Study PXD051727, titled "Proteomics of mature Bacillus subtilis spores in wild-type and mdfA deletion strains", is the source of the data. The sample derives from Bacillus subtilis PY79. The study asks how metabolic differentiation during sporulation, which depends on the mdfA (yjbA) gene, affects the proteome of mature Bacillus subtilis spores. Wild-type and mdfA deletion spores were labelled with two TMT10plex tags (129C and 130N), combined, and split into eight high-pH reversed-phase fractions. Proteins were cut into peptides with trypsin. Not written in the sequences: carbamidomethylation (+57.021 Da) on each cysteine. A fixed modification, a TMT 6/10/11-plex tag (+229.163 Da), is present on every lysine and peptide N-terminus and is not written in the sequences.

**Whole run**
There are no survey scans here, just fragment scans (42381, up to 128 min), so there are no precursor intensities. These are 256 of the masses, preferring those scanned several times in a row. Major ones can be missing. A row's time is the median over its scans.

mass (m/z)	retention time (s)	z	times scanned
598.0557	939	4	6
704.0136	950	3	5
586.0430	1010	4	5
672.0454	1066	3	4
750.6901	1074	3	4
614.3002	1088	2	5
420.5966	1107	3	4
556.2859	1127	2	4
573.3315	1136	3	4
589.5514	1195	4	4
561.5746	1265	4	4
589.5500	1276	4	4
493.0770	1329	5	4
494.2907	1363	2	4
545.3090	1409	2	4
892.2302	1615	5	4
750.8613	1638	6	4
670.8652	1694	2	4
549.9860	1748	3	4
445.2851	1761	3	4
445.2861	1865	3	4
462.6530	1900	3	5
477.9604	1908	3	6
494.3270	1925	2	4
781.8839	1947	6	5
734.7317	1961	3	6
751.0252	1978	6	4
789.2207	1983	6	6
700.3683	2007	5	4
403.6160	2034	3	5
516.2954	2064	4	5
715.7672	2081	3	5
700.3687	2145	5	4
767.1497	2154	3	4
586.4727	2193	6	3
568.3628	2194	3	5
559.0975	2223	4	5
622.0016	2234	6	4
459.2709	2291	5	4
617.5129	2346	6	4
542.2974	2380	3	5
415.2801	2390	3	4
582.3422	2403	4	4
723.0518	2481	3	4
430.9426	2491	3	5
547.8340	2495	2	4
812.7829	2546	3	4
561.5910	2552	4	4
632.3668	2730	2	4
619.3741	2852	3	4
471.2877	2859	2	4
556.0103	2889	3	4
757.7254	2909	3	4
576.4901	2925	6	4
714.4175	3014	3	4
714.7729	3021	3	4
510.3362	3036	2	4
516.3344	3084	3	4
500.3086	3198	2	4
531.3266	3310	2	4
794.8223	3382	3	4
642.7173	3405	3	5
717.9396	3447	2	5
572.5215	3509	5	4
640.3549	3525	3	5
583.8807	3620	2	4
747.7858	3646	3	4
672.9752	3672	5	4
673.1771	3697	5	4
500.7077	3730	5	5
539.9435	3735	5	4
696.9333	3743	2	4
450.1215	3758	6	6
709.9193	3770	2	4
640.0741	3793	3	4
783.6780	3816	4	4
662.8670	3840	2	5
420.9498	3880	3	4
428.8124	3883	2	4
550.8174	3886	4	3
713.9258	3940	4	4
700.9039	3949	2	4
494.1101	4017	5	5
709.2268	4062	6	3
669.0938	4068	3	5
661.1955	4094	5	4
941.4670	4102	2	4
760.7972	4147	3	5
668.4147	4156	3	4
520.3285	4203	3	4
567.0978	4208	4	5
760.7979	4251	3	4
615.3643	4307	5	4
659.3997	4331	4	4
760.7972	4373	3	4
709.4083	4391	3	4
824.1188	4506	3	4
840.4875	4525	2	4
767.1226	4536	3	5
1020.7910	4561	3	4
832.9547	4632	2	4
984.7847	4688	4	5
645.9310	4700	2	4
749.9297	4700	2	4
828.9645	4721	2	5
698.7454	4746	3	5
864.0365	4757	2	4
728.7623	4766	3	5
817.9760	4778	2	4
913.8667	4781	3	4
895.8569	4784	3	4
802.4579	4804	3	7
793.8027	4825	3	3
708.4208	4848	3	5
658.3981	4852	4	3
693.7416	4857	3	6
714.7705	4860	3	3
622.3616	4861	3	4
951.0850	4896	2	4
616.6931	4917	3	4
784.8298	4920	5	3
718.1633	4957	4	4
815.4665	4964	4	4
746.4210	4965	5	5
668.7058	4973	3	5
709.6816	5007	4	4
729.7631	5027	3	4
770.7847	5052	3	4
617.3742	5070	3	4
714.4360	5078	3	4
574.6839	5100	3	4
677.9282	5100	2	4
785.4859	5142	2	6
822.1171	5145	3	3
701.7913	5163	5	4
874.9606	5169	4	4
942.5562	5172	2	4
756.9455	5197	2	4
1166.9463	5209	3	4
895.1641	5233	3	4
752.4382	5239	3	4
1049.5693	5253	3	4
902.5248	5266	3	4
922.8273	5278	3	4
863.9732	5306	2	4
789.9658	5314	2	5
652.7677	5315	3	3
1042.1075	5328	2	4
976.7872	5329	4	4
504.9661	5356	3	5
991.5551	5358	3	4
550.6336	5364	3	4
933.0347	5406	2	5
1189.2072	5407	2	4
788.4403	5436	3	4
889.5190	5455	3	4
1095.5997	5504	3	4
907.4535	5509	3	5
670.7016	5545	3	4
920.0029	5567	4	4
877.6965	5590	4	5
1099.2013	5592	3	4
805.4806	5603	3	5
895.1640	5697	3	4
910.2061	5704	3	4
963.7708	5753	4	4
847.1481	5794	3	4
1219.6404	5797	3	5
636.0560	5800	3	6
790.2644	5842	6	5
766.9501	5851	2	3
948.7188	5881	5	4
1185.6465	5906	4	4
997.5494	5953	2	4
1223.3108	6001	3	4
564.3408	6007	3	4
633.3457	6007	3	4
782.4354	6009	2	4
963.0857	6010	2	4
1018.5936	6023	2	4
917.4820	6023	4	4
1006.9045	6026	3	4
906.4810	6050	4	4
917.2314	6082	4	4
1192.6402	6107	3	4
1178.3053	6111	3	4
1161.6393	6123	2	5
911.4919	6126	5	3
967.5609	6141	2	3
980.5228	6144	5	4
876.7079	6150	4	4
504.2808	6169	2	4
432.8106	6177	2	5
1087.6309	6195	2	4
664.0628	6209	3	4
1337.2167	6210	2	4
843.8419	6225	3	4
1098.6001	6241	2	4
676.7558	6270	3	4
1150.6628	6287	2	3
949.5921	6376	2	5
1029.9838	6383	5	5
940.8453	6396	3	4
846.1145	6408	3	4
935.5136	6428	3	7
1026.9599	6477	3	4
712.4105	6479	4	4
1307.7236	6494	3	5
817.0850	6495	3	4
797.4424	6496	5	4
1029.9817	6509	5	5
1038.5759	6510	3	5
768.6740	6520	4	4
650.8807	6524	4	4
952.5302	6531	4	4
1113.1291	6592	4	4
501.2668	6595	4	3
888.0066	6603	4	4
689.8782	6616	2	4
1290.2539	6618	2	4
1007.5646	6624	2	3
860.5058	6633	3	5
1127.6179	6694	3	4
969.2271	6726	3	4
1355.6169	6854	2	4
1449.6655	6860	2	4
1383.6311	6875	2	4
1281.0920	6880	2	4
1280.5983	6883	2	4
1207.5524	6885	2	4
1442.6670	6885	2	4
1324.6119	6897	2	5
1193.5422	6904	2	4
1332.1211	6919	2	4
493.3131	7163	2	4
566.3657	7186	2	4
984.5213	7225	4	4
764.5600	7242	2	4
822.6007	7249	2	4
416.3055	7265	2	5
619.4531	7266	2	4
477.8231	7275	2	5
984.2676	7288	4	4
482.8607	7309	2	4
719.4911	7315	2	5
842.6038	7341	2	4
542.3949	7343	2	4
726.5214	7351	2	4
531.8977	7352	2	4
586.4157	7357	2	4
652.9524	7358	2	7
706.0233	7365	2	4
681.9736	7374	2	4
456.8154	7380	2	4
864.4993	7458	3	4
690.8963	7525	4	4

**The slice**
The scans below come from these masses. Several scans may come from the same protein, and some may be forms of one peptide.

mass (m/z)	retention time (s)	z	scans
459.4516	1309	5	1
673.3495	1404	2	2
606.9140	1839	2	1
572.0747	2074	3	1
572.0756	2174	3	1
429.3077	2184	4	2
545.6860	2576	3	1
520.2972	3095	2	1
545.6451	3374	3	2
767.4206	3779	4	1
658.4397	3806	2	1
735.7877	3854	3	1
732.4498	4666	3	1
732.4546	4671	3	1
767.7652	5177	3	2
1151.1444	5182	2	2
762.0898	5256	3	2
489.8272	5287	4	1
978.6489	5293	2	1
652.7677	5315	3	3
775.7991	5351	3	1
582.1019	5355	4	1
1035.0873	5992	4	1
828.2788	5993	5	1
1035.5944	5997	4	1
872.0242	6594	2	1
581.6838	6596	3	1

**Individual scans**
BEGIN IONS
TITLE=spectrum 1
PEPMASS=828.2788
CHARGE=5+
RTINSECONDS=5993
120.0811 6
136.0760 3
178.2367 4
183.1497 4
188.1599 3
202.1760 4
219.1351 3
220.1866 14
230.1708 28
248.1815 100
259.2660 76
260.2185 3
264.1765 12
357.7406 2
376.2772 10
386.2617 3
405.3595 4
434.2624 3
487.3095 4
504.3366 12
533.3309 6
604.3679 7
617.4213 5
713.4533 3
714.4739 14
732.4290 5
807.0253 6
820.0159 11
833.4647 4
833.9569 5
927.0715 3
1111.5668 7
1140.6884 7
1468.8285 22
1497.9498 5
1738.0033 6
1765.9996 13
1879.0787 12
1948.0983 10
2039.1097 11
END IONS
Explained peaks:
376.2772,y1 +K
504.3366,y2 +Q
617.4213,y3 +L
714.4739,y4 +P
357.7406,y4^2
1140.6884,y8
1497.9498,y9 +K
927.0715,y12^2 +NQL
434.2624,b2 +GF
533.3309,b3 +V
604.3679,b4 +A
732.4290,b5 +Q
1111.5668,b8 +TYD
1468.8285,b9 +K
1765.9996,b12 +PTV
1879.0787,b13 +L
2039.1097,b14 +C
487.3095,y2-NH3
1738.0033,a12
713.4533,int(NQLK)
120.0811,F immonium
136.0760,Y immonium
230.1708,whole tag
Leading candidate: GFVAQTYDKPTVLCFVNQLKPESLPLQK, probability 99%
Source protein: Aminodeoxychorismate lyase (pabC, P28821)

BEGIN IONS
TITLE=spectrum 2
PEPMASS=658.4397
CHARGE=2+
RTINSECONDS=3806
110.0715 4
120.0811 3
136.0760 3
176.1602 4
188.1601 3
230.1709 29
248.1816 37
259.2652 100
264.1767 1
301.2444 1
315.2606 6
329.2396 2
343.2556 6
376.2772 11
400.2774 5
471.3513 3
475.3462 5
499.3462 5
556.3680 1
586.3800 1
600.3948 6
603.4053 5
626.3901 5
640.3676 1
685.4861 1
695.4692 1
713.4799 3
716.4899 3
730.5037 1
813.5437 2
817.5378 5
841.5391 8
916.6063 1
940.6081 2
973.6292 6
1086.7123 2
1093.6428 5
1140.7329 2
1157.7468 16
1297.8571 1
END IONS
Explained peaks:
376.2772,y1 +K
475.3462,y2 +V
603.4053,y3 +Q
716.4899,y4 +L
817.5378,y5 +T
916.6063,y6 +V
973.6292,y7 +G
343.2556,b1 +L
400.2774,b2 +G
499.3462,b3 +V
600.3948,b4 +T
713.4799,b5 +L
841.5391,b6 +Q
940.6081,b7 +V
586.3800,y3-NH3
695.4692,b5-H2O
315.2606,a1
471.3513,a3
685.4861,a5
813.5437,a6
230.1709,whole tag
Leading candidate: LGVTLQVK, probability 99%
Source protein: Organic hydroperoxide resistance protein OhrA (ohrA, O34762)

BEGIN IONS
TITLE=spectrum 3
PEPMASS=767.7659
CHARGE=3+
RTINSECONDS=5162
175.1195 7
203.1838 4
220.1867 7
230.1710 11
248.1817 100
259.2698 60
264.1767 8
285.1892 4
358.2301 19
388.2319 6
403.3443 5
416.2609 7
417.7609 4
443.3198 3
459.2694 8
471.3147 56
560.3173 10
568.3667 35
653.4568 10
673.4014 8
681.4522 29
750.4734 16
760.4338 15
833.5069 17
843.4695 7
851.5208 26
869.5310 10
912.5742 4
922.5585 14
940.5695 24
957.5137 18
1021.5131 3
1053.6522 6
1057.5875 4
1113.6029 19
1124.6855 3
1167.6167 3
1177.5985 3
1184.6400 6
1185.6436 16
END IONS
Explained peaks:
175.1195,y1 +R
388.2319,y4 +GGV
459.2694,y5 +A
560.3173,y6 +T
673.4014,y7 +L
760.4338,y8 +S
1021.5131,y10 +NM(ox)
1177.5985,y12 +GV
358.2301,b1 +Q
471.3147,b2 +L
568.3667,b3 +P
681.4522,b4 +I
869.5310,b6 +ST
940.5695,b7 +A
1053.6522,b8 +I
1124.6855,b9 +A
843.4695,y9-CH4SO
957.5137,y10-CH4SO
1113.6029,y12-CH4SO
1184.6400,y13-CH4SO
750.4734,b5-H2O
851.5208,b6-H2O
922.5585,b7-H2O
443.3198,a2
653.4568,a4
912.5742,a7
230.1710,whole tag
Leading candidate: QLPISTAIAGVNM(ox)SLTAGGVR, probability 99%
Source protein: Oxalate decarboxylase OxdD (oxdD, O34767)

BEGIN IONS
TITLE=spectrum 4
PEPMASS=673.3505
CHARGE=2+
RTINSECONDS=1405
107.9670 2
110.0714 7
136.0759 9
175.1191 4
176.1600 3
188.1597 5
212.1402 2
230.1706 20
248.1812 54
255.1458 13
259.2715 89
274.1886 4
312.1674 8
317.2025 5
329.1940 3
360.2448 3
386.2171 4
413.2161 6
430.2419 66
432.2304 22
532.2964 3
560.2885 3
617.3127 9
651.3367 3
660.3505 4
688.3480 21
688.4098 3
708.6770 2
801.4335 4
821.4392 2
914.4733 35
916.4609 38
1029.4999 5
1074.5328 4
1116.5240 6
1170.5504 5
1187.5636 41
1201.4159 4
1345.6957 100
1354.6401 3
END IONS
Explained peaks:
175.1191,y1 +R
329.1940,y3 +GP
430.2419,y4 +T
914.4733,y10
1029.4999,y11 +D
317.2025,b1 +S
432.2304,b2 +D
560.2885,b4 +GA
617.3127,b5 +G
688.3480,b6 +A
801.4335,b7 +I
916.4609,b8 +D
1074.5328,b10 +TG
255.1458,y2-NH3
312.1674,y3-NH3
413.2161,y4-NH3
532.2964,a4
660.3505,a6
1345.6957,parent
230.1706,whole tag
Leading candidate: SDGAGAIDTGPR, probability 99%
Source protein: Oxalate decarboxylase OxdD (oxdD, O34767)

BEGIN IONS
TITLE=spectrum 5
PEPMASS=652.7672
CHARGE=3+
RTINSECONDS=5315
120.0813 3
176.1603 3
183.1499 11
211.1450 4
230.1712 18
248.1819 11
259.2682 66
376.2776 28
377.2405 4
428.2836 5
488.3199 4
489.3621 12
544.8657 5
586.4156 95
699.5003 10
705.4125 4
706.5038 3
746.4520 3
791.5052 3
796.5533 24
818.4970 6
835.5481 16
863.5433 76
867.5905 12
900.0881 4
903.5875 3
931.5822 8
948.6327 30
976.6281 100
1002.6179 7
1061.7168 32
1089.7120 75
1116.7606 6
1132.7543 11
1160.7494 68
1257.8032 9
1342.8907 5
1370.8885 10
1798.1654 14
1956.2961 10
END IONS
Explained peaks:
376.2776,y1 +K
489.3621,y2 +L
586.4156,y3 +P
699.5003,y4 +L
796.5533,y5 +P
867.5905,y6 +A
377.2405,b1 +F
863.5433,b3 +KE
976.6281,b4 +L
1089.7120,b5 +I
1160.7494,b6 +A
1257.8032,b7 +P
1370.8885,b8 +L
706.5038,a2
835.5481,a3
948.6327,a4
1061.7168,a5
1132.7543,a6
1342.8907,a8
1956.2961,parent
183.1499,int(PL-CO)
211.1450,int(PL)
120.0813,F immonium
230.1712,whole tag
Leading candidate: FKELIAPLPLK, probability 99%
Source protein: Alanine racemase 1 (alr1, P10725)

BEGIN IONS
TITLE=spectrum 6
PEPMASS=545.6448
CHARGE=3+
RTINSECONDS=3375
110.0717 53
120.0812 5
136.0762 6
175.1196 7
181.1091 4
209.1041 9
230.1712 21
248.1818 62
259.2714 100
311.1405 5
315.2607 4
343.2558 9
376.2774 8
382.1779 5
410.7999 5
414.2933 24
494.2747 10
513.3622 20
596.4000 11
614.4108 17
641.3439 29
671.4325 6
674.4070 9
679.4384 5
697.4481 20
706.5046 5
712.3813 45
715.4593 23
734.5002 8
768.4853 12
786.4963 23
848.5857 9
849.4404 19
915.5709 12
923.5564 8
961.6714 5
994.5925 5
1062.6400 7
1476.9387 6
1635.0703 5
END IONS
Explained peaks:
175.1196,y1 +R
494.2747,y4 +YVG
641.3439,y5 +F
712.3813,y6 +A
849.4404,y7 +H
343.2558,b1 +I
414.2933,b2 +A
513.3622,b3 +V
614.4108,b4 +T
715.4593,b5 +T
786.4963,b6 +A
923.5564,b7 +H
994.5925,b8 +A
596.4000,b4-H2O
697.4481,b5-H2O
768.4853,b6-H2O
315.2607,a1
181.1091,int(AH-CO)
209.1041,int(AH)
311.1405,int(FY)
382.1779,int(AFY)
110.0717,H immonium
120.0812,F immonium
136.0762,Y immonium
230.1712,whole tag
Leading candidate: IAVTTAHAFYVGR, probability 99%
Source protein: Uncharacterized protein YfhP (yfhP, O31583)

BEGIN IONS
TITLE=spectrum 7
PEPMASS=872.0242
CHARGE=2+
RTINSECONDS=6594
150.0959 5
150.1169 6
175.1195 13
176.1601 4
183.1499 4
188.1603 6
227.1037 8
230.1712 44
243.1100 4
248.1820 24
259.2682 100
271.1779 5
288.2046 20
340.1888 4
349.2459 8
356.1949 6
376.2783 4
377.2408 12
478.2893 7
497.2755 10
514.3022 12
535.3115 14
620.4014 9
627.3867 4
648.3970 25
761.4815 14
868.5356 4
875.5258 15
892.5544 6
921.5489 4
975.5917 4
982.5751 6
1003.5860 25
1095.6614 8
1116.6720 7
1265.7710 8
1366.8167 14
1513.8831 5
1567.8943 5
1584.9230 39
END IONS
Explained peaks:
175.1195,y1 +R
288.2046,y2 +I
514.3022,y4 +PE
627.3867,y5 +L
868.5356,y7 +QI
982.5751,y8 +N
1095.6614,y9 +L
1265.7710,y11 +GL
1366.8167,y12 +T
377.2408,b1 +F
478.2893,b2 +T
535.3115,b3 +G
648.3970,b4 +L
761.4815,b5 +L
875.5258,b6 +N
1003.5860,b7 +Q
1116.6720,b8 +I
271.1779,y2-NH3
497.2755,y4-NH3
349.2459,a1
620.4014,a4
975.5917,a7
227.1037,int(PE)
243.1100,int(NQ)
340.1888,int(LPE)
356.1949,int(LNQ)
230.1712,whole tag
Leading candidate: FTGLLNQILPEIR, probability 99%
Source protein: Multidrug resistance ABC transporter ATP-binding/permease protein BmrA (bmrA, O06967)

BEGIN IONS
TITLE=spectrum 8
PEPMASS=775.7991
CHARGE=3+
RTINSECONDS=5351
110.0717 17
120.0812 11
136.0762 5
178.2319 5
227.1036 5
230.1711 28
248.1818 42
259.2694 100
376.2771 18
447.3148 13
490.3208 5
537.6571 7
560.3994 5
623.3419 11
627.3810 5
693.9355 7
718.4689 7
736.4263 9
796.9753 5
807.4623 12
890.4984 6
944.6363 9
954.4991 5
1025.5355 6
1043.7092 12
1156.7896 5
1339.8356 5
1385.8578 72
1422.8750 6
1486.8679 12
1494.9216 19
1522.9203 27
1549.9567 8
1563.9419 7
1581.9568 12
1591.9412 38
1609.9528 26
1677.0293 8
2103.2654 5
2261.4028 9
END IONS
Explained peaks:
376.2771,y1 +K
490.3208,y2 +N
627.3810,y3 +H
1339.8356,b10
1486.8679,b11 +M(ox)
1422.8750,b11-CH4SO
1581.9568,b12-H2O
110.0717,H immonium
136.0762,Y immonium
230.1711,whole tag
Leading candidate: SLPRPIYILGM(ox)IVHNK, probability 90%
Source protein: 4-hydroxy-3-methylbut-2-enyl diphosphate reductase (ispH, P54473)

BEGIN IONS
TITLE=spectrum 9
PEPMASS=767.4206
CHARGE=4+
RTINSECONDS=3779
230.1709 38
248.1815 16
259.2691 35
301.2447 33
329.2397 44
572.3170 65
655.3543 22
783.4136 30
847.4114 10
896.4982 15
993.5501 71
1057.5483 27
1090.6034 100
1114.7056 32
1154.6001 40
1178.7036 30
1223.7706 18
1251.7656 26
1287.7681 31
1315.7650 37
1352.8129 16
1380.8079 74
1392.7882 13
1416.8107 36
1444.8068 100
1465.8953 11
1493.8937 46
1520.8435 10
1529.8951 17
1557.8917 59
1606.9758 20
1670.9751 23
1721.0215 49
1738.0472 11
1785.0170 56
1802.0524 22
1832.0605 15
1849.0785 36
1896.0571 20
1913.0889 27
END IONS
Explained peaks:
572.3170,y6
847.4114,y8 +QM(ox)
1057.5483,y10 +PI
1154.6001,y11 +P
329.2397,b1 +V
1178.7036,b6
1315.7650,b7 +H
1444.8068,b8 +E
1557.8917,b9 +L
1670.9751,b10 +L
1785.0170,b11 +N
1913.0889,b12 +Q
655.3543,y7-CH4SO
783.4136,y8-CH4SO
896.4982,y9-CH4SO
993.5501,y10-CH4SO
1090.6034,y11-CH4SO
1114.7056,b6-CH4SO
1251.7656,b7-CH4SO
1380.8079,b8-CH4SO
1493.8937,b9-CH4SO
1606.9758,b10-CH4SO
1721.0215,b11-CH4SO
1849.0785,b12-CH4SO
1896.0571,b12-NH3
301.2447,a1
1287.7681,a7
1416.8107,a8
1529.8951,a9
230.1709,whole tag
Leading candidate: VPM(ox)TFKHELLNQPPIQM(ox)PGGSVR, probability 99%
Source protein: Oxalate decarboxylase OxdD (oxdD, O34767)

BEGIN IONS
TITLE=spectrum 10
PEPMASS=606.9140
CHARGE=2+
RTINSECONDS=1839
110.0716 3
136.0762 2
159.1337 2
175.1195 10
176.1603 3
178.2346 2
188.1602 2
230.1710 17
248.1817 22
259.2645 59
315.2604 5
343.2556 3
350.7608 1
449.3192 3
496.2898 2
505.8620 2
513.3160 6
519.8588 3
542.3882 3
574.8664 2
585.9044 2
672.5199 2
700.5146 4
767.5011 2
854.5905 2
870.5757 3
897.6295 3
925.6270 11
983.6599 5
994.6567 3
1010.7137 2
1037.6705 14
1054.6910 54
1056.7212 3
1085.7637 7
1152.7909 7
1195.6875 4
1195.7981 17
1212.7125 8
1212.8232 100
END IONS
Explained peaks:
175.1195,y1 +R
513.3160,y5
870.5757,y6 +K
343.2556,b1 +L
700.5146,b2 +K
854.5905,b4 +PG
925.6270,b5 +A
519.8588,b6^2 +I
496.2898,y5-NH3
315.2604,a1
672.5199,a2
897.6295,a5
1212.8232,parent
230.1710,whole tag
Leading candidate: LKPGAIR, probability 90%
Source protein: a variant or close relative of Oxalate decarboxylase OxdD (oxdD, O34767)

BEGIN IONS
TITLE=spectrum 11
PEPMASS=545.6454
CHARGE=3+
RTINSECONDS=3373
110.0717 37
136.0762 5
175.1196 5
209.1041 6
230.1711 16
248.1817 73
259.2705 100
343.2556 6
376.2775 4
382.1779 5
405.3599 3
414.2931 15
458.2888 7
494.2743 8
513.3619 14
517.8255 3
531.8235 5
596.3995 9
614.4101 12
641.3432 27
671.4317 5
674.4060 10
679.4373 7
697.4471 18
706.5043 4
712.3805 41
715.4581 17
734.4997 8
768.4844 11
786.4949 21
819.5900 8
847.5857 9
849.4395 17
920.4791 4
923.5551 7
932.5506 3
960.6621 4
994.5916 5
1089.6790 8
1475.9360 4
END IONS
Same precursor as scan 6 and at about the same time. Recurring here: that scan's b6, b7, b8, y1, y4, y5, y6 and y7.
Explained peaks:
175.1196,y1 +R
494.2743,y4 +YVG
641.3432,y5 +F
712.3805,y6 +A
849.4395,y7 +H
920.4791,y8 +A
343.2556,b1 +I
414.2931,b2 +A
513.3619,b3 +V
614.4101,b4 +T
715.4581,b5 +T
786.4949,b6 +A
923.5551,b7 +H
994.5916,b8 +A
596.3995,b4-H2O
697.4471,b5-H2O
768.4844,b6-H2O
209.1041,int(AH)
382.1779,int(AFY)
110.0717,H immonium
136.0762,Y immonium
230.1711,whole tag
Leading candidate: IAVTTAHAFYVGR, probability 99%
Source protein: Uncharacterized protein YfhP (yfhP, O31583)

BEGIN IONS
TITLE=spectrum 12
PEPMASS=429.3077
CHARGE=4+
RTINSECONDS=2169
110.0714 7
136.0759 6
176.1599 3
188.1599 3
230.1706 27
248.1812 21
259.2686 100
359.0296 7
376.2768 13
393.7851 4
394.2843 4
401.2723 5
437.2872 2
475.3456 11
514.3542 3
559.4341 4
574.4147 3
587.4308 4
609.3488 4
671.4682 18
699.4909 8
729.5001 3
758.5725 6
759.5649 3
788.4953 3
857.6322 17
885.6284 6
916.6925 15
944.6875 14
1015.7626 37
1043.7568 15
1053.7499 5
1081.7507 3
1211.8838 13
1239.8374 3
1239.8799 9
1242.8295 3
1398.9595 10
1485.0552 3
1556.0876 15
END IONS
Explained peaks:
376.2768,y1 +K
475.3456,y2 +V
574.4147,y3 +V
671.4682,y4 +P
587.4308,b1 +K
944.6875,b2 +K
1043.7568,b3 +V
1239.8799,b5 +PV
559.4341,a1
916.6925,a2
1015.7626,a3
1211.8838,a5
230.1706,whole tag
Leading candidate: KKVPVVK, probability 99%
Source protein: Oxalate decarboxylase OxdD (oxdD, O34767)

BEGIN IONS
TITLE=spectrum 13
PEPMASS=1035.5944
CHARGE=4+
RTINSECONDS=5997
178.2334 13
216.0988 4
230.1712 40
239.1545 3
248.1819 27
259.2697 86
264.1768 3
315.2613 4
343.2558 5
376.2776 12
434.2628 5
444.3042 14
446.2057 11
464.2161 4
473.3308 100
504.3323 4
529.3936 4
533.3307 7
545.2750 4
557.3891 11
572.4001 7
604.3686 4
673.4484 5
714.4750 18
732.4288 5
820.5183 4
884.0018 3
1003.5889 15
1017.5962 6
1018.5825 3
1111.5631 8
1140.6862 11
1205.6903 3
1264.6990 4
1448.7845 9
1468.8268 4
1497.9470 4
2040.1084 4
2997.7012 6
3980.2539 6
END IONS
Explained peaks:
376.2776,y1 +K
504.3323,y2 +Q
714.4750,y4 +PL
1140.6862,y8
1497.9470,y9 +K
434.2628,b2 +GF
533.3307,b3 +V
604.3686,b4 +A
732.4288,b5 +Q
1111.5631,b8 +TYD
1468.8268,b9 +K
2997.7012,b20
230.1712,whole tag
Leading candidate: GFVAQTYDKPTVLCFVNQLKPESLPLQK isolated at M+2, probability 80%; GFVAQTYDKPTVLCFVN(deam)QLKPESLPLQK isolated at M+1, probability 5%
Source protein: Aminodeoxychorismate lyase (pabC, P28821)

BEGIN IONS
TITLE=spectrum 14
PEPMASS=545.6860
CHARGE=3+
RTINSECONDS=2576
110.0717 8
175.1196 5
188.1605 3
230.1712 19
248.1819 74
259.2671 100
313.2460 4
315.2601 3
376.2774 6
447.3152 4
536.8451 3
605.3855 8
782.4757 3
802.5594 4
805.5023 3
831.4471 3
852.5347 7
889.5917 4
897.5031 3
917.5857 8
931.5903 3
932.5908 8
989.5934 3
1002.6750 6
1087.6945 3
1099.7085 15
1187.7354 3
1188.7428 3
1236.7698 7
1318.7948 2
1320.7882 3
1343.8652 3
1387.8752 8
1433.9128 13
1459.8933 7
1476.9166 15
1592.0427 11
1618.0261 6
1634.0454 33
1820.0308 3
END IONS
Explained peaks:
376.2774,y1 +K
605.3855,y3 +TQ
805.5023,y5 +SL
917.5857,b5
889.5917,a5
230.1712,whole tag
Leading candidate: KGVSSLTQK, probability 70%
Source protein: Phage protein (B4122_1235, A0AAP1E177), if the peptide is right

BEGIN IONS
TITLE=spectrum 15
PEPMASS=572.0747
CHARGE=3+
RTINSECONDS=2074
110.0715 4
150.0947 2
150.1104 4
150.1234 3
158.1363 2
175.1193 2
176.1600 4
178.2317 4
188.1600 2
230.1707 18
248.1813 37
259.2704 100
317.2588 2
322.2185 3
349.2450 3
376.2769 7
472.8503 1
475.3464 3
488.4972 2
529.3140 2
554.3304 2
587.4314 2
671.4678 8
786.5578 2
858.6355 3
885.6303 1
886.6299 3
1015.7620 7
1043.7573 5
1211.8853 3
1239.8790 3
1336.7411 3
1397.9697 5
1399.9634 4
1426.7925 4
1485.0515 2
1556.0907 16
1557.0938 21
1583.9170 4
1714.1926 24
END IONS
The same neutral mass as scan 12, in a different charge state, but 2 min earlier. Shared peaks include scan 12's b1, b3, b5, y1, y2 and y4.
Explained peaks:
376.2769,y1 +K
475.3464,y2 +V
671.4678,y4 +PV
587.4314,b1 +K
472.8503,b2^2 +K
1043.7573,b3 +V
1239.8790,b5 +PV
1015.7620,a3
1211.8853,a5
230.1707,whole tag
Leading candidate: KKVPVVK, probability 90%
Source protein: Oxalate decarboxylase OxdD (oxdD, O34767)

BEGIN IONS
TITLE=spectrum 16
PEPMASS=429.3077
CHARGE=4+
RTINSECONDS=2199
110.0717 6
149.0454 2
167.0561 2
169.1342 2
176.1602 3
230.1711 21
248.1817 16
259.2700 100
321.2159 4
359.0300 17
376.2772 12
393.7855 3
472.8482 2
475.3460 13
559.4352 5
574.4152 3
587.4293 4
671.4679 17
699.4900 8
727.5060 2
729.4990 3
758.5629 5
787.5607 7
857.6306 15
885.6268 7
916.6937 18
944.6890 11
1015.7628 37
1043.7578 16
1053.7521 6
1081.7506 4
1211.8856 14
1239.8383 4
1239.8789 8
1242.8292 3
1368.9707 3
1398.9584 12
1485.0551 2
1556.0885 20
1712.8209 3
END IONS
The same precursor as scan 12. The peaks in common include that scan's b1, b2, b3, b5, y1, y2, y3 and y4.
Explained peaks:
376.2772,y1 +K
475.3460,y2 +V
574.4152,y3 +V
671.4679,y4 +P
587.4293,b1 +K
944.6890,b2 +K
472.8482,b2^2
1043.7578,b3 +V
1239.8789,b5 +PV
559.4352,a1
916.6937,a2
1015.7628,a3
1211.8856,a5
230.1711,whole tag
Leading candidate: KKVPVVK, probability 99%
Source protein: Oxalate decarboxylase OxdD (oxdD, O34767)

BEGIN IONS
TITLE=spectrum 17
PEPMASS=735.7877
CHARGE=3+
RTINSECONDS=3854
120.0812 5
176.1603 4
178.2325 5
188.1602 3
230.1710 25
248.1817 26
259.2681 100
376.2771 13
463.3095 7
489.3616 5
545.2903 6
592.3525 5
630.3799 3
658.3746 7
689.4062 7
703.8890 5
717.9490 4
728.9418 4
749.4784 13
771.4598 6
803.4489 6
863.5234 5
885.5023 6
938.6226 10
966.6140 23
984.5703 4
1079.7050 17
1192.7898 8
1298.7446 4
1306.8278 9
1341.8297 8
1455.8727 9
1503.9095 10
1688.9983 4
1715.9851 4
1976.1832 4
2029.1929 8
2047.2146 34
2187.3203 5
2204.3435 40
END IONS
Explained peaks:
376.2771,y1 +K
489.3616,y2 +L
749.4784,y4 +PY
863.5234,y5 +N
545.2903,b4
658.3746,b5 +L
771.4598,b6 +L
885.5023,b8 +GG
984.5703,b9 +V
1341.8297,b10 +K
1455.8727,b11 +N
1715.9851,b13 +PY
630.3799,a5
2204.3435,parent
230.1710,whole tag
Leading candidate: SGGNLLGGVKNPYLK isolated at M+1, probability 99%
Source protein: Aryl-phospho-beta-D-glucosidase BglH (bglH, P40740)

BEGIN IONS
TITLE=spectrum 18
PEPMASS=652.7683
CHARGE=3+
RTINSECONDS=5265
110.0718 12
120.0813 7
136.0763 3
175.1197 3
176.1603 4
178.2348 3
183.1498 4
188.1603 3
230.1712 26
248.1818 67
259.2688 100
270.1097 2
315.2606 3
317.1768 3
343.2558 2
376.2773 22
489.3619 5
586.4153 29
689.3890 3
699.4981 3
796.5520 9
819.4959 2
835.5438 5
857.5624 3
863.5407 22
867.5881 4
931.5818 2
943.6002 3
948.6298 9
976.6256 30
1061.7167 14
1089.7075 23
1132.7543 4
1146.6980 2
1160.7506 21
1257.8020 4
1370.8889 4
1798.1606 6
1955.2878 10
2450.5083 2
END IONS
Same precursor as scan 5. Recurring here: that scan's b7, b8, y1, y2, y3, y4, y5 and y6.
Explained peaks:
376.2773,y1 +K
489.3619,y2 +L
586.4153,y3 +P
699.4981,y4 +L
796.5520,y5 +P
867.5881,y6 +A
863.5407,b3 +FKE
976.6256,b4 +L
1089.7075,b5 +I
1160.7506,b6 +A
1257.8020,b7 +P
1370.8889,b8 +L
835.5438,a3
948.6298,a4
1061.7167,a5
1132.7543,a6
120.0813,F immonium
230.1712,whole tag
Leading candidate: FKELIAPLPLK, probability 99%
Source protein: Alanine racemase 1 (alr1, P10725)

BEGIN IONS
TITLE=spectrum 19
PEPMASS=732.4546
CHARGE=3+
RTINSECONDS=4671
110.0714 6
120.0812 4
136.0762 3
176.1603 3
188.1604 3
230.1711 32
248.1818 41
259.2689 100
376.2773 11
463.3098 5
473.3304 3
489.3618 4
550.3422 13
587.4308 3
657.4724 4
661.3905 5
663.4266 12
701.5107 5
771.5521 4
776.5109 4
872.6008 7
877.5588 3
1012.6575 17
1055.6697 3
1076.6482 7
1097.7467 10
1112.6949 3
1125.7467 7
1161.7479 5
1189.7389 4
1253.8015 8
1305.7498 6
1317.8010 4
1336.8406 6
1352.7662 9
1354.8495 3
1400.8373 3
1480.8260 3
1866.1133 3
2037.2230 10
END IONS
Explained peaks:
376.2773,y1 +K
463.3098,y2 +S
550.3422,y3 +S
663.4266,y4 +L
776.5109,y5 +I
877.5588,y6 +T
587.4308,b1 +K
771.5521,b3 +AL
872.6008,b4 +T
1076.6482,b6 +M(ox)G
1189.7389,b7 +I
1317.8010,b8 +Q
1012.6575,b6-CH4SO
1125.7467,b7-CH4SO
1253.8015,b8-CH4SO
1354.8495,b9-CH4SO
1400.8373,b9-H2O
1161.7479,a7
230.1711,whole tag
Leading candidate: KALTM(ox)GIQTILSSK isolated at M+1, probability 90%

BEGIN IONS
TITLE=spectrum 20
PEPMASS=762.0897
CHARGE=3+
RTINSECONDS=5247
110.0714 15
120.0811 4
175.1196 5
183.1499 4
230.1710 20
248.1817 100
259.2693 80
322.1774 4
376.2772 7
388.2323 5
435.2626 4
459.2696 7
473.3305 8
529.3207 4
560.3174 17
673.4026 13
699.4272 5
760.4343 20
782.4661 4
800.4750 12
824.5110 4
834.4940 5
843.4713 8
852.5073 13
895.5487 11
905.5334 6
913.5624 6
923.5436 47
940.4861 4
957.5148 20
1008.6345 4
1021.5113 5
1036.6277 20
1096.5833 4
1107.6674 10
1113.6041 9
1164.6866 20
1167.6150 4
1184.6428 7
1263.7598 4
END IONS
Relative to scan 3, this peptide measures about 17.03 Da lighter. The peaks in common include scan 3's y1, y4, y5, y6, y7, y8 and y10. Moved by the same mass: that scan's b6 to 852.5073, b7 to 923.5436, b8 to 1036.6277, b9 to 1107.6674.
Explained peaks:
175.1196,y1 +R
388.2323,y4 +GGV
459.2696,y5 +A
560.3174,y6 +T
673.4026,y7 +L
760.4343,y8 +S
1021.5113,y10 +NM(ox)
852.5073,b6
923.5436,b7 +A
1036.6277,b8 +I
1107.6674,b9 +A
1164.6866,b10 +G
1263.7598,b11 +V
843.4713,y9-CH4SO
957.5148,y10-CH4SO
1113.6041,y12-CH4SO
1184.6428,y13-CH4SO
834.4940,b6-H2O
905.5334,b7-H2O
824.5110,a6
895.5487,a7
1008.6345,a8
230.1710,whole tag
Leading candidate: Q(-nh3)LPISTAIAGVNM(ox)SLTAGGVR, probability 65%
Source protein: Oxalate decarboxylase OxdD (oxdD, O34767), if the peptide is right

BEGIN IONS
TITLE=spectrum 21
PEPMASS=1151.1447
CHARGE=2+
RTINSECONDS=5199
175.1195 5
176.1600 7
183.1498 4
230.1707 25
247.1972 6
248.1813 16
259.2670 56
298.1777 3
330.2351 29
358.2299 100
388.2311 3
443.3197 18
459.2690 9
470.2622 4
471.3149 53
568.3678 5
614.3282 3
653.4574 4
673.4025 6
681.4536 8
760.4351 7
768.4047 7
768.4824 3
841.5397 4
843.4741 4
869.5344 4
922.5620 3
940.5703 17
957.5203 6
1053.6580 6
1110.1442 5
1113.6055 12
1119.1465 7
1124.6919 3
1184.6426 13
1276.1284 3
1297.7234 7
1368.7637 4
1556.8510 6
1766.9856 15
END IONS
The same neutral mass as scan 3, in a different charge state. Recurring here: scan 3's b7, b8, b9, y1, y4, y5, y7 and y8.
Explained peaks:
175.1195,y1 +R
388.2311,y4 +GGV
459.2690,y5 +A
673.4025,y7 +LT
760.4351,y8 +S
358.2299,b1 +Q
471.3149,b2 +L
568.3678,b3 +P
681.4536,b4 +I
768.4824,b5 +S
869.5344,b6 +T
940.5703,b7 +A
1053.6580,b8 +I
1124.6919,b9 +A
843.4741,y9-CH4SO
957.5203,y10-CH4SO
1113.6055,y12-CH4SO
1184.6426,y13-CH4SO
1297.7234,y14-CH4SO
1368.7637,y15-CH4SO
1556.8510,y17-CH4SO
1766.9856,y19-CH4SO
922.5620,b7-H2O
330.2351,a1
443.3197,a2
653.4574,a4
841.5397,a6
1119.1465,parent-CH4SO^2
298.1777,int(PIS)
470.2622,int(PISTA)
230.1707,whole tag
Leading candidate: QLPISTAIAGVNM(ox)SLTAGGVR, probability 99%
Source protein: Oxalate decarboxylase OxdD (oxdD, O34767)

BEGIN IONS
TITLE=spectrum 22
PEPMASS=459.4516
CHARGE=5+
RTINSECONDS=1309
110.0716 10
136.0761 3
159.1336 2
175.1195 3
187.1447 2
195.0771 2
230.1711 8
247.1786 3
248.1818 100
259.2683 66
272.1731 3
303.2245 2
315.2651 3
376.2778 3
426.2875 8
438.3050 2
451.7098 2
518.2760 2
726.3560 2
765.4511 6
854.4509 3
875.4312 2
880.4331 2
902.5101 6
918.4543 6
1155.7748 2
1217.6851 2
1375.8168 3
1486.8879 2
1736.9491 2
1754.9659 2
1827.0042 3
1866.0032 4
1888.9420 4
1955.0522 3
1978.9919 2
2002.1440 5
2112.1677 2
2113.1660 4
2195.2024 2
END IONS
Explained peaks: no assignments
Leading candidate: unassigned

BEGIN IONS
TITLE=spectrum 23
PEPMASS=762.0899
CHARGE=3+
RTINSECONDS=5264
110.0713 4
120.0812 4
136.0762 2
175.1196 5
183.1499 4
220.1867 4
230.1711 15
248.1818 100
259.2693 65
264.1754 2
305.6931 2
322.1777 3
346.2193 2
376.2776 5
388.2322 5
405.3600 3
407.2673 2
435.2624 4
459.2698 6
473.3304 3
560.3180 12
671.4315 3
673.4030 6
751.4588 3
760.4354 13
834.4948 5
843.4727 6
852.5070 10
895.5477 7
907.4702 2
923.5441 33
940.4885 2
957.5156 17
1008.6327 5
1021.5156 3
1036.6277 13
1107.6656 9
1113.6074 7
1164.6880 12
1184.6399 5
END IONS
Compared with scan 21, the neutral mass is about 17.03 Da lighter. Shared peaks include that scan's y1, y4, y5, y7 and y8. Shifted by that mass: that scan's b5 to 751.4588, b6 to 852.5070, b7 to 923.5441, b8 to 1036.6277, b9 to 1107.6656.
Explained peaks:
175.1196,y1 +R
388.2322,y4 +GGV
459.2698,y5 +A
560.3180,y6 +T
673.4030,y7 +L
760.4354,y8 +S
907.4702,y9 +M(ox)
1021.5156,y10 +N
751.4588,b5
852.5070,b6 +T
923.5441,b7 +A
1036.6277,b8 +I
1107.6656,b9 +A
1164.6880,b10 +G
843.4727,y9-CH4SO
957.5156,y10-CH4SO
1113.6074,y12-CH4SO
1184.6399,y13-CH4SO
834.4948,b6-H2O
895.5477,a7
1008.6327,a8
230.1711,whole tag
Leading candidate: Q(-nh3)LPISTAIAGVNM(ox)SLTAGGVR, probability 70%
Source protein: Oxalate decarboxylase OxdD (oxdD, O34767), if the peptide is right

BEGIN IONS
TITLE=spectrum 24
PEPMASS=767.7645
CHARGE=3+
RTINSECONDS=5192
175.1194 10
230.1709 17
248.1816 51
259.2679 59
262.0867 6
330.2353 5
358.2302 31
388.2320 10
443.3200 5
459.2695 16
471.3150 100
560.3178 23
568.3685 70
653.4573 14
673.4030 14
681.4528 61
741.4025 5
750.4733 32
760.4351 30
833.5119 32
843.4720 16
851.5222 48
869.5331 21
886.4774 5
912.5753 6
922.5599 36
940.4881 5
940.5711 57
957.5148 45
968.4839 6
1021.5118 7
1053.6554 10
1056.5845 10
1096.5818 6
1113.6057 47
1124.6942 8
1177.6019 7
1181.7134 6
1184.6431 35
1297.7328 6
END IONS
The same neutral mass as scan 21, at another charge and at about the same time. Shared peaks include that scan's b7, b8, b9, y1, y4, y5, y7 and y8.
Explained peaks:
175.1194,y1 +R
388.2320,y4 +GGV
459.2695,y5 +A
560.3178,y6 +T
673.4030,y7 +L
760.4351,y8 +S
1021.5118,y10 +NM(ox)
1177.6019,y12 +GV
358.2302,b1 +Q
471.3150,b2 +L
568.3685,b3 +P
681.4528,b4 +I
869.5331,b6 +ST
940.5711,b7 +A
1053.6554,b8 +I
1124.6942,b9 +A
1181.7134,b10 +G
843.4720,y9-CH4SO
957.5148,y10-CH4SO
1056.5845,y11-CH4SO
1113.6057,y12-CH4SO
1184.6431,y13-CH4SO
1297.7328,y14-CH4SO
750.4733,b5-H2O
851.5222,b6-H2O
922.5599,b7-H2O
330.2353,a1
443.3200,a2
653.4573,a4
912.5753,a7
262.0867,int(NM(ox))
230.1709,whole tag
Leading candidate: QLPISTAIAGVNM(ox)SLTAGGVR, probability 99%
Source protein: Oxalate decarboxylase OxdD (oxdD, O34767)

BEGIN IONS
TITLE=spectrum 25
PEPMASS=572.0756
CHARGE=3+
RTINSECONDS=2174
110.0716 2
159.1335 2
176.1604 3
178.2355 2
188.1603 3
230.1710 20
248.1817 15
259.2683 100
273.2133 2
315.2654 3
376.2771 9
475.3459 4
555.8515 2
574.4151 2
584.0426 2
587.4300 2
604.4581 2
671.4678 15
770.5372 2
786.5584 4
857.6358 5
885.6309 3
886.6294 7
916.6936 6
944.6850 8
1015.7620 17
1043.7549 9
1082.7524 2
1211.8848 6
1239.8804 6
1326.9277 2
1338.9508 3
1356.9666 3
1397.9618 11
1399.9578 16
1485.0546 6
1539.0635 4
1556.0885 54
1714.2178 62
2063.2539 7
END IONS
Same precursor as scan 15, but 2 min later. Shared peaks include scan 15's b1, b3, b5, y1, y2 and y4.
Explained peaks:
376.2771,y1 +K
475.3459,y2 +V
574.4151,y3 +V
671.4678,y4 +P
770.5372,y5 +V
587.4300,b1 +K
944.6850,b2 +K
1043.7549,b3 +V
1239.8804,b5 +PV
1338.9508,b6 +V
916.6936,a2
1015.7620,a3
1211.8848,a5
1714.2178,parent
230.1710,whole tag
Leading candidate: KKVPVVK, probability 99%
Source protein: Oxalate decarboxylase OxdD (oxdD, O34767)

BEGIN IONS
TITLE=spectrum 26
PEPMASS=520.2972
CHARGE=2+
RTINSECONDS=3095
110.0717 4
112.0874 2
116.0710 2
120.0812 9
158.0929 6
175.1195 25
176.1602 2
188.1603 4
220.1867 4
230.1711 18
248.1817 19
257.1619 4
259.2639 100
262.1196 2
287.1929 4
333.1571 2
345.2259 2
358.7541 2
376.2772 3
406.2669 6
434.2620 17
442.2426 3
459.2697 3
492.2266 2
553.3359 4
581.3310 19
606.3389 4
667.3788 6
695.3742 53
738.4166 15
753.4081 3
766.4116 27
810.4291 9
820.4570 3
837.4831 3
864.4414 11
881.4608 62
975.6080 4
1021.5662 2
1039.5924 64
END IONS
Explained peaks:
175.1195,y1 +R
345.2259,y3 +AV
459.2697,y4 +N
606.3389,y5 +F
753.4081,y6 +F
287.1929,b1 +G
434.2620,b2 +F
581.3310,b3 +F
695.3742,b4 +N
766.4116,b5 +A
158.0929,y1-NH3
257.1619,y2-NH3
442.2426,y4-NH3
406.2669,a2
553.3359,a3
667.3788,a4
738.4166,a5
1039.5924,parent
333.1571,int(FNA)
112.0874,R-NH3 immonium
120.0812,F immonium
230.1711,whole tag
Leading candidate: GFFNAVR, probability 99%
Source protein: Alanine racemase 1 (alr1, P10725)

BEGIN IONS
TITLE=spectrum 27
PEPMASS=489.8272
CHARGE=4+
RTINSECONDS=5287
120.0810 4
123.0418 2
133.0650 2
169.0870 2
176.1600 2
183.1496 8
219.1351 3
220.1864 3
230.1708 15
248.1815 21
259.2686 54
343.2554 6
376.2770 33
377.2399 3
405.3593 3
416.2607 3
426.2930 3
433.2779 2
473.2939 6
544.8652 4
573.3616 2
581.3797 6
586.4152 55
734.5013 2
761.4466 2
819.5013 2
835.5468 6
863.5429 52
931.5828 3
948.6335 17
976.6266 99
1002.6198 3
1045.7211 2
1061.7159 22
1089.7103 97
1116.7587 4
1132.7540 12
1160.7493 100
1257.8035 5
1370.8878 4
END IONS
Same neutral mass as scan 5, at another charge and at about the same time. Shared peaks include that scan's b3, b4, b5, b6, b7, b8, y1 and y3.
Explained peaks:
376.2770,y1 +K
586.4152,y3 +PL
377.2399,b1 +F
734.5013,b2 +K
863.5429,b3 +E
976.6266,b4 +L
1089.7103,b5 +I
1160.7493,b6 +A
1257.8035,b7 +P
1370.8878,b8 +L
835.5468,a3
948.6335,a4
1061.7159,a5
1132.7540,a6
120.0810,F immonium
230.1708,whole tag
Leading candidate: FKELIAPLPLK, probability 99%
Source protein: Alanine racemase 1 (alr1, P10725)

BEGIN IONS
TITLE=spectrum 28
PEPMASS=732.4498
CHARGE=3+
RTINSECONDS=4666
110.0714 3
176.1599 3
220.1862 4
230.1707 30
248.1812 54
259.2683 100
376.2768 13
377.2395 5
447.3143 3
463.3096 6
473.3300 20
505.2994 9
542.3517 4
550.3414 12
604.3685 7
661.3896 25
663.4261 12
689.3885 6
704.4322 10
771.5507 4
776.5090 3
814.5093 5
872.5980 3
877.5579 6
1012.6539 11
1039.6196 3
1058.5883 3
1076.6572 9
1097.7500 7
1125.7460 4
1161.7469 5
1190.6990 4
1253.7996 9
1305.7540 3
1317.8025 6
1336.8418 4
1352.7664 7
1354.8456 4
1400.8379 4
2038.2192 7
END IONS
Explained peaks:
376.2768,y1 +K
463.3096,y2 +S
550.3414,y3 +S
663.4261,y4 +L
776.5090,y5 +I
877.5579,y6 +T
771.5507,b3 +KAL
872.5980,b4 +T
1076.6572,b6 +M(ox)G
1317.8025,b8 +IQ
1012.6539,b6-CH4SO
1125.7460,b7-CH4SO
1253.7996,b8-CH4SO
1354.8456,b9-CH4SO
1400.8379,b9-H2O
230.1707,whole tag
Leading candidate: KALTM(ox)GIQTILSSK isolated at M+1, probability 90%
Probably mixed in: AIAGM(ox)VNVGVPGAPMLPK, 3+, precursor 732.76. Ions: y2 473.3300, b4 542.3517, b5 689.3885, y5 814.5093, y8 1039.6196, b9 1058.5883

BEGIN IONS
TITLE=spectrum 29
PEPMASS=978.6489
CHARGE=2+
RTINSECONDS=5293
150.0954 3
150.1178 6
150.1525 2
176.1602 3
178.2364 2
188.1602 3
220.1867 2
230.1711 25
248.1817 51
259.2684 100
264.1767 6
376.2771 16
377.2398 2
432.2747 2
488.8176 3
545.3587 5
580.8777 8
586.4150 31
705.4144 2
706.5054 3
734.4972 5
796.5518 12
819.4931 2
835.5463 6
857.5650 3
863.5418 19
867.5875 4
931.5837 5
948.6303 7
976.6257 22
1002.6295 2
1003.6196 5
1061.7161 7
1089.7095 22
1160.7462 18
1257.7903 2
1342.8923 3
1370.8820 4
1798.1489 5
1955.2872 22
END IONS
The same neutral mass as scan 18, in a different charge state and at about the same time. Shared peaks include that scan's b5, b6, b7, b8, y1, y3, y5 and y6.
Explained peaks:
376.2771,y1 +K
586.4150,y3 +PL
796.5518,y5 +PL
867.5875,y6 +A
377.2398,b1 +F
734.4972,b2 +K
863.5418,b3 +E
976.6257,b4 +L
1089.7095,b5 +I
545.3587,b5^2
1160.7462,b6 +A
580.8777,b6^2
1257.7903,b7 +P
1370.8820,b8 +L
706.5054,a2
835.5463,a3
948.6303,a4
1061.7161,a5
1342.8923,a8
230.1711,whole tag
Leading candidate: FKELIAPLPLK, probability 99%
Source protein: Alanine racemase 1 (alr1, P10725)

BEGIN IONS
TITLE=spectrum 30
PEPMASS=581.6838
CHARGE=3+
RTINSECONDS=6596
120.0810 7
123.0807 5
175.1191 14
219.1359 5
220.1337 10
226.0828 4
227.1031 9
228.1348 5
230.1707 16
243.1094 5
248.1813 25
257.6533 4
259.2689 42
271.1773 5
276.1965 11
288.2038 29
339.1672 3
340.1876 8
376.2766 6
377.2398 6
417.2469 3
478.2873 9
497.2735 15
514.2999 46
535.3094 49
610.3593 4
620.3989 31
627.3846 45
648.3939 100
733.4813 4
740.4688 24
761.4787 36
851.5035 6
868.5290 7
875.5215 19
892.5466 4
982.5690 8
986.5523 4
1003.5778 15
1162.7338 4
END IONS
Same neutral mass as scan 7, at another charge and at about the same time. The peaks in common include that scan's b6, b7, y1, y2, y4, y5, y7 and y8.
Explained peaks:
175.1191,y1 +R
288.2038,y2 +I
417.2469,y3 +E
514.2999,y4 +P
257.6533,y4^2
627.3846,y5 +L
740.4688,y6 +I
868.5290,y7 +Q
982.5690,y8 +N
377.2398,b1 +F
478.2873,b2 +T
535.3094,b3 +G
648.3939,b4 +L
761.4787,b5 +L
875.5215,b6 +N
1003.5778,b7 +Q
271.1773,y2-NH3
497.2735,y4-NH3
610.3593,y5-NH3
851.5035,y7-NH3
986.5523,b7-NH3
620.3989,a4
733.4813,a5
227.1031,int(PE)
228.1348,int(LN)
243.1094,int(NQ)
340.1876,int(LPE)
120.0810,F immonium
230.1707,whole tag
Leading candidate: FTGLLNQILPEIR, probability 99%
Source protein: Multidrug resistance ABC transporter ATP-binding/permease protein BmrA (bmrA, O06967)

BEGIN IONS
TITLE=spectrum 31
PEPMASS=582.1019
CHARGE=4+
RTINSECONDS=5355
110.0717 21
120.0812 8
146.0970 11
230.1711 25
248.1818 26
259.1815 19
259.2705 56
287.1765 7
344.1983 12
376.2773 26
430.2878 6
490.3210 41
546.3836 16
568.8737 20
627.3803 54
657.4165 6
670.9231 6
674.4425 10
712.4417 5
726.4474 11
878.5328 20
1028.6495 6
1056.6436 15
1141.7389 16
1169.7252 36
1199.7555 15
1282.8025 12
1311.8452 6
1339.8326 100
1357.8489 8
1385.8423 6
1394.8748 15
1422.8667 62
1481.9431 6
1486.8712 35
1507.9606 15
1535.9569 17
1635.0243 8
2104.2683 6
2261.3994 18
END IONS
The same neutral mass as scan 8, in a different charge state and at about the same time. Recurring here: that scan's b10, b11, y1, y2 and y3.
Explained peaks:
376.2773,y1 +K
490.3210,y2 +N
627.3803,y3 +H
726.4474,y4 +V
430.2878,b2 +SL
1056.6436,b7
1169.7252,b8 +I
1282.8025,b9 +L
1339.8326,b10 +G
1486.8712,b11 +M(ox)
1422.8667,b11-CH4SO
1535.9569,b12-CH4SO
1635.0243,b13-CH4SO
1028.6495,a7
1141.7389,a8
1311.8452,a10
110.0717,H immonium
230.1711,whole tag
Leading candidate: SLPRPIYILGM(ox)IVHNK, probability 99%
Source protein: 4-hydroxy-3-methylbut-2-enyl diphosphate reductase (ispH, P54473)

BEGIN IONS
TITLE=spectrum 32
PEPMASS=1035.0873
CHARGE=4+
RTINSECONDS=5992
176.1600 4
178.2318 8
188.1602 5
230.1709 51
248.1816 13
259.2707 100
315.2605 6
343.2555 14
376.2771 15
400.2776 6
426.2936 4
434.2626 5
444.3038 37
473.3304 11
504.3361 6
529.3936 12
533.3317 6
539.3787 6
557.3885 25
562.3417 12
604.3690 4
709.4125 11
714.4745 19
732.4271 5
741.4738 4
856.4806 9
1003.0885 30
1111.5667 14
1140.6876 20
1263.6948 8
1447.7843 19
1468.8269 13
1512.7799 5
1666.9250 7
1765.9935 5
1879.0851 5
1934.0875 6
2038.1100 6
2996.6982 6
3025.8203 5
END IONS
Same neutral mass as scan 1, in a different charge state and at about the same time. Shared peaks include scan 1's b8, b9, b12, b13, y1, y2, y4 and y8.
Explained peaks:
376.2771,y1 +K
504.3361,y2 +Q
714.4745,y4 +PL
1140.6876,y8
434.2626,b2 +GF
533.3317,b3 +V
604.3690,b4 +A
732.4271,b5 +Q
1111.5667,b8 +TYD
1468.8269,b9 +K
1666.9250,b11 +PT
1765.9935,b12 +V
1879.0851,b13 +L
230.1709,whole tag
Leading candidate: GFVAQTYDKPTVLCFVNQLKPESLPLQK, probability 90%
Source protein: Aminodeoxychorismate lyase (pabC, P28821)
Probably mixed in: LTIPSPNM(ox)LFFGEK, 2+, precursor 1034.58. Ions: b2 444.3038, b3 557.3885, y3 562.3417, y4 709.4125, b5 741.4738, y5 856.4806

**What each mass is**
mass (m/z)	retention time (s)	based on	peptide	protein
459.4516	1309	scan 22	not assigned	-
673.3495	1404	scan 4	SDGAGAIDTGPR	oxdD
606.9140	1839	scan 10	LKPGAIR	a variant or close relative of oxdD
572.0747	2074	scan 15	KKVPVVK	oxdD
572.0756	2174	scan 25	KKVPVVK	oxdD
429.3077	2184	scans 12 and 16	KKVPVVK	oxdD
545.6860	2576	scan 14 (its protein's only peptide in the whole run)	KGVSSLTQK (uncertain)	Phage protein (A0AAP1E177), if the peptide is right (rests on one peptide)
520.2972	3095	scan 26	GFFNAVR	alr1
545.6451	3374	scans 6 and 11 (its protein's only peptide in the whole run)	IAVTTAHAFYVGR	yfhP (rests on one peptide)
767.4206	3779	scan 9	VPM(ox)TFKHELLNQPPIQM(ox)PGGSVR	oxdD
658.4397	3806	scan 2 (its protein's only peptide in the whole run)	LGVTLQVK	ohrA (rests on one peptide)
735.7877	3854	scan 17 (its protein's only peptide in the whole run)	SGGNLLGGVKNPYLK isolated at M+1	bglH (rests on one peptide)
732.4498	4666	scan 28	KALTM(ox)GIQTILSSK isolated at M+1	-
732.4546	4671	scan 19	KALTM(ox)GIQTILSSK isolated at M+1	-
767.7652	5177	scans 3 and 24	QLPISTAIAGVNM(ox)SLTAGGVR	oxdD
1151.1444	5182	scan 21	QLPISTAIAGVNM(ox)SLTAGGVR	oxdD
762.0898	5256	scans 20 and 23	Q(-nh3)LPISTAIAGVNM(ox)SLTAGGVR (uncertain)	oxdD, if the peptide is right
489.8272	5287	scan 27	FKELIAPLPLK	alr1
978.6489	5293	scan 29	FKELIAPLPLK	alr1
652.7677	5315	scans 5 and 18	FKELIAPLPLK	alr1
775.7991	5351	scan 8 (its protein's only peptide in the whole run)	SLPRPIYILGM(ox)IVHNK	ispH (rests on one peptide)
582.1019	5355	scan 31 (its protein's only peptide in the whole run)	SLPRPIYILGM(ox)IVHNK	ispH (rests on one peptide)
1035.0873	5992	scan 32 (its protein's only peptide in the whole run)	GFVAQTYDKPTVLCFVNQLKPESLPLQK	pabC (rests on one peptide)
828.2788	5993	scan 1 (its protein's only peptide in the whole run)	GFVAQTYDKPTVLCFVNQLKPESLPLQK	pabC (rests on one peptide)
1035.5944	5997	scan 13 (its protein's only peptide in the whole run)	GFVAQTYDKPTVLCFVNQLKPESLPLQK isolated at M+2 (uncertain)	pabC (rests on one peptide)
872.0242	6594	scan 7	FTGLLNQILPEIR	bmrA
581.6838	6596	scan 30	FTGLLNQILPEIR	bmrA

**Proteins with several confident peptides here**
- Scans 3, 4, 9, 10, 12, 15, 16, 21, 24 and 25: 5 peptides of Oxalate decarboxylase OxdD (oxdD, O34767) or of its close relatives. Scans 20 and 23 may belong here too.
- Scans 5, 18, 26, 27 and 29: 2 peptides of Alanine racemase 1 (alr1, P10725). These scans cover residues 186-196 and 214-220 of its 389 residues.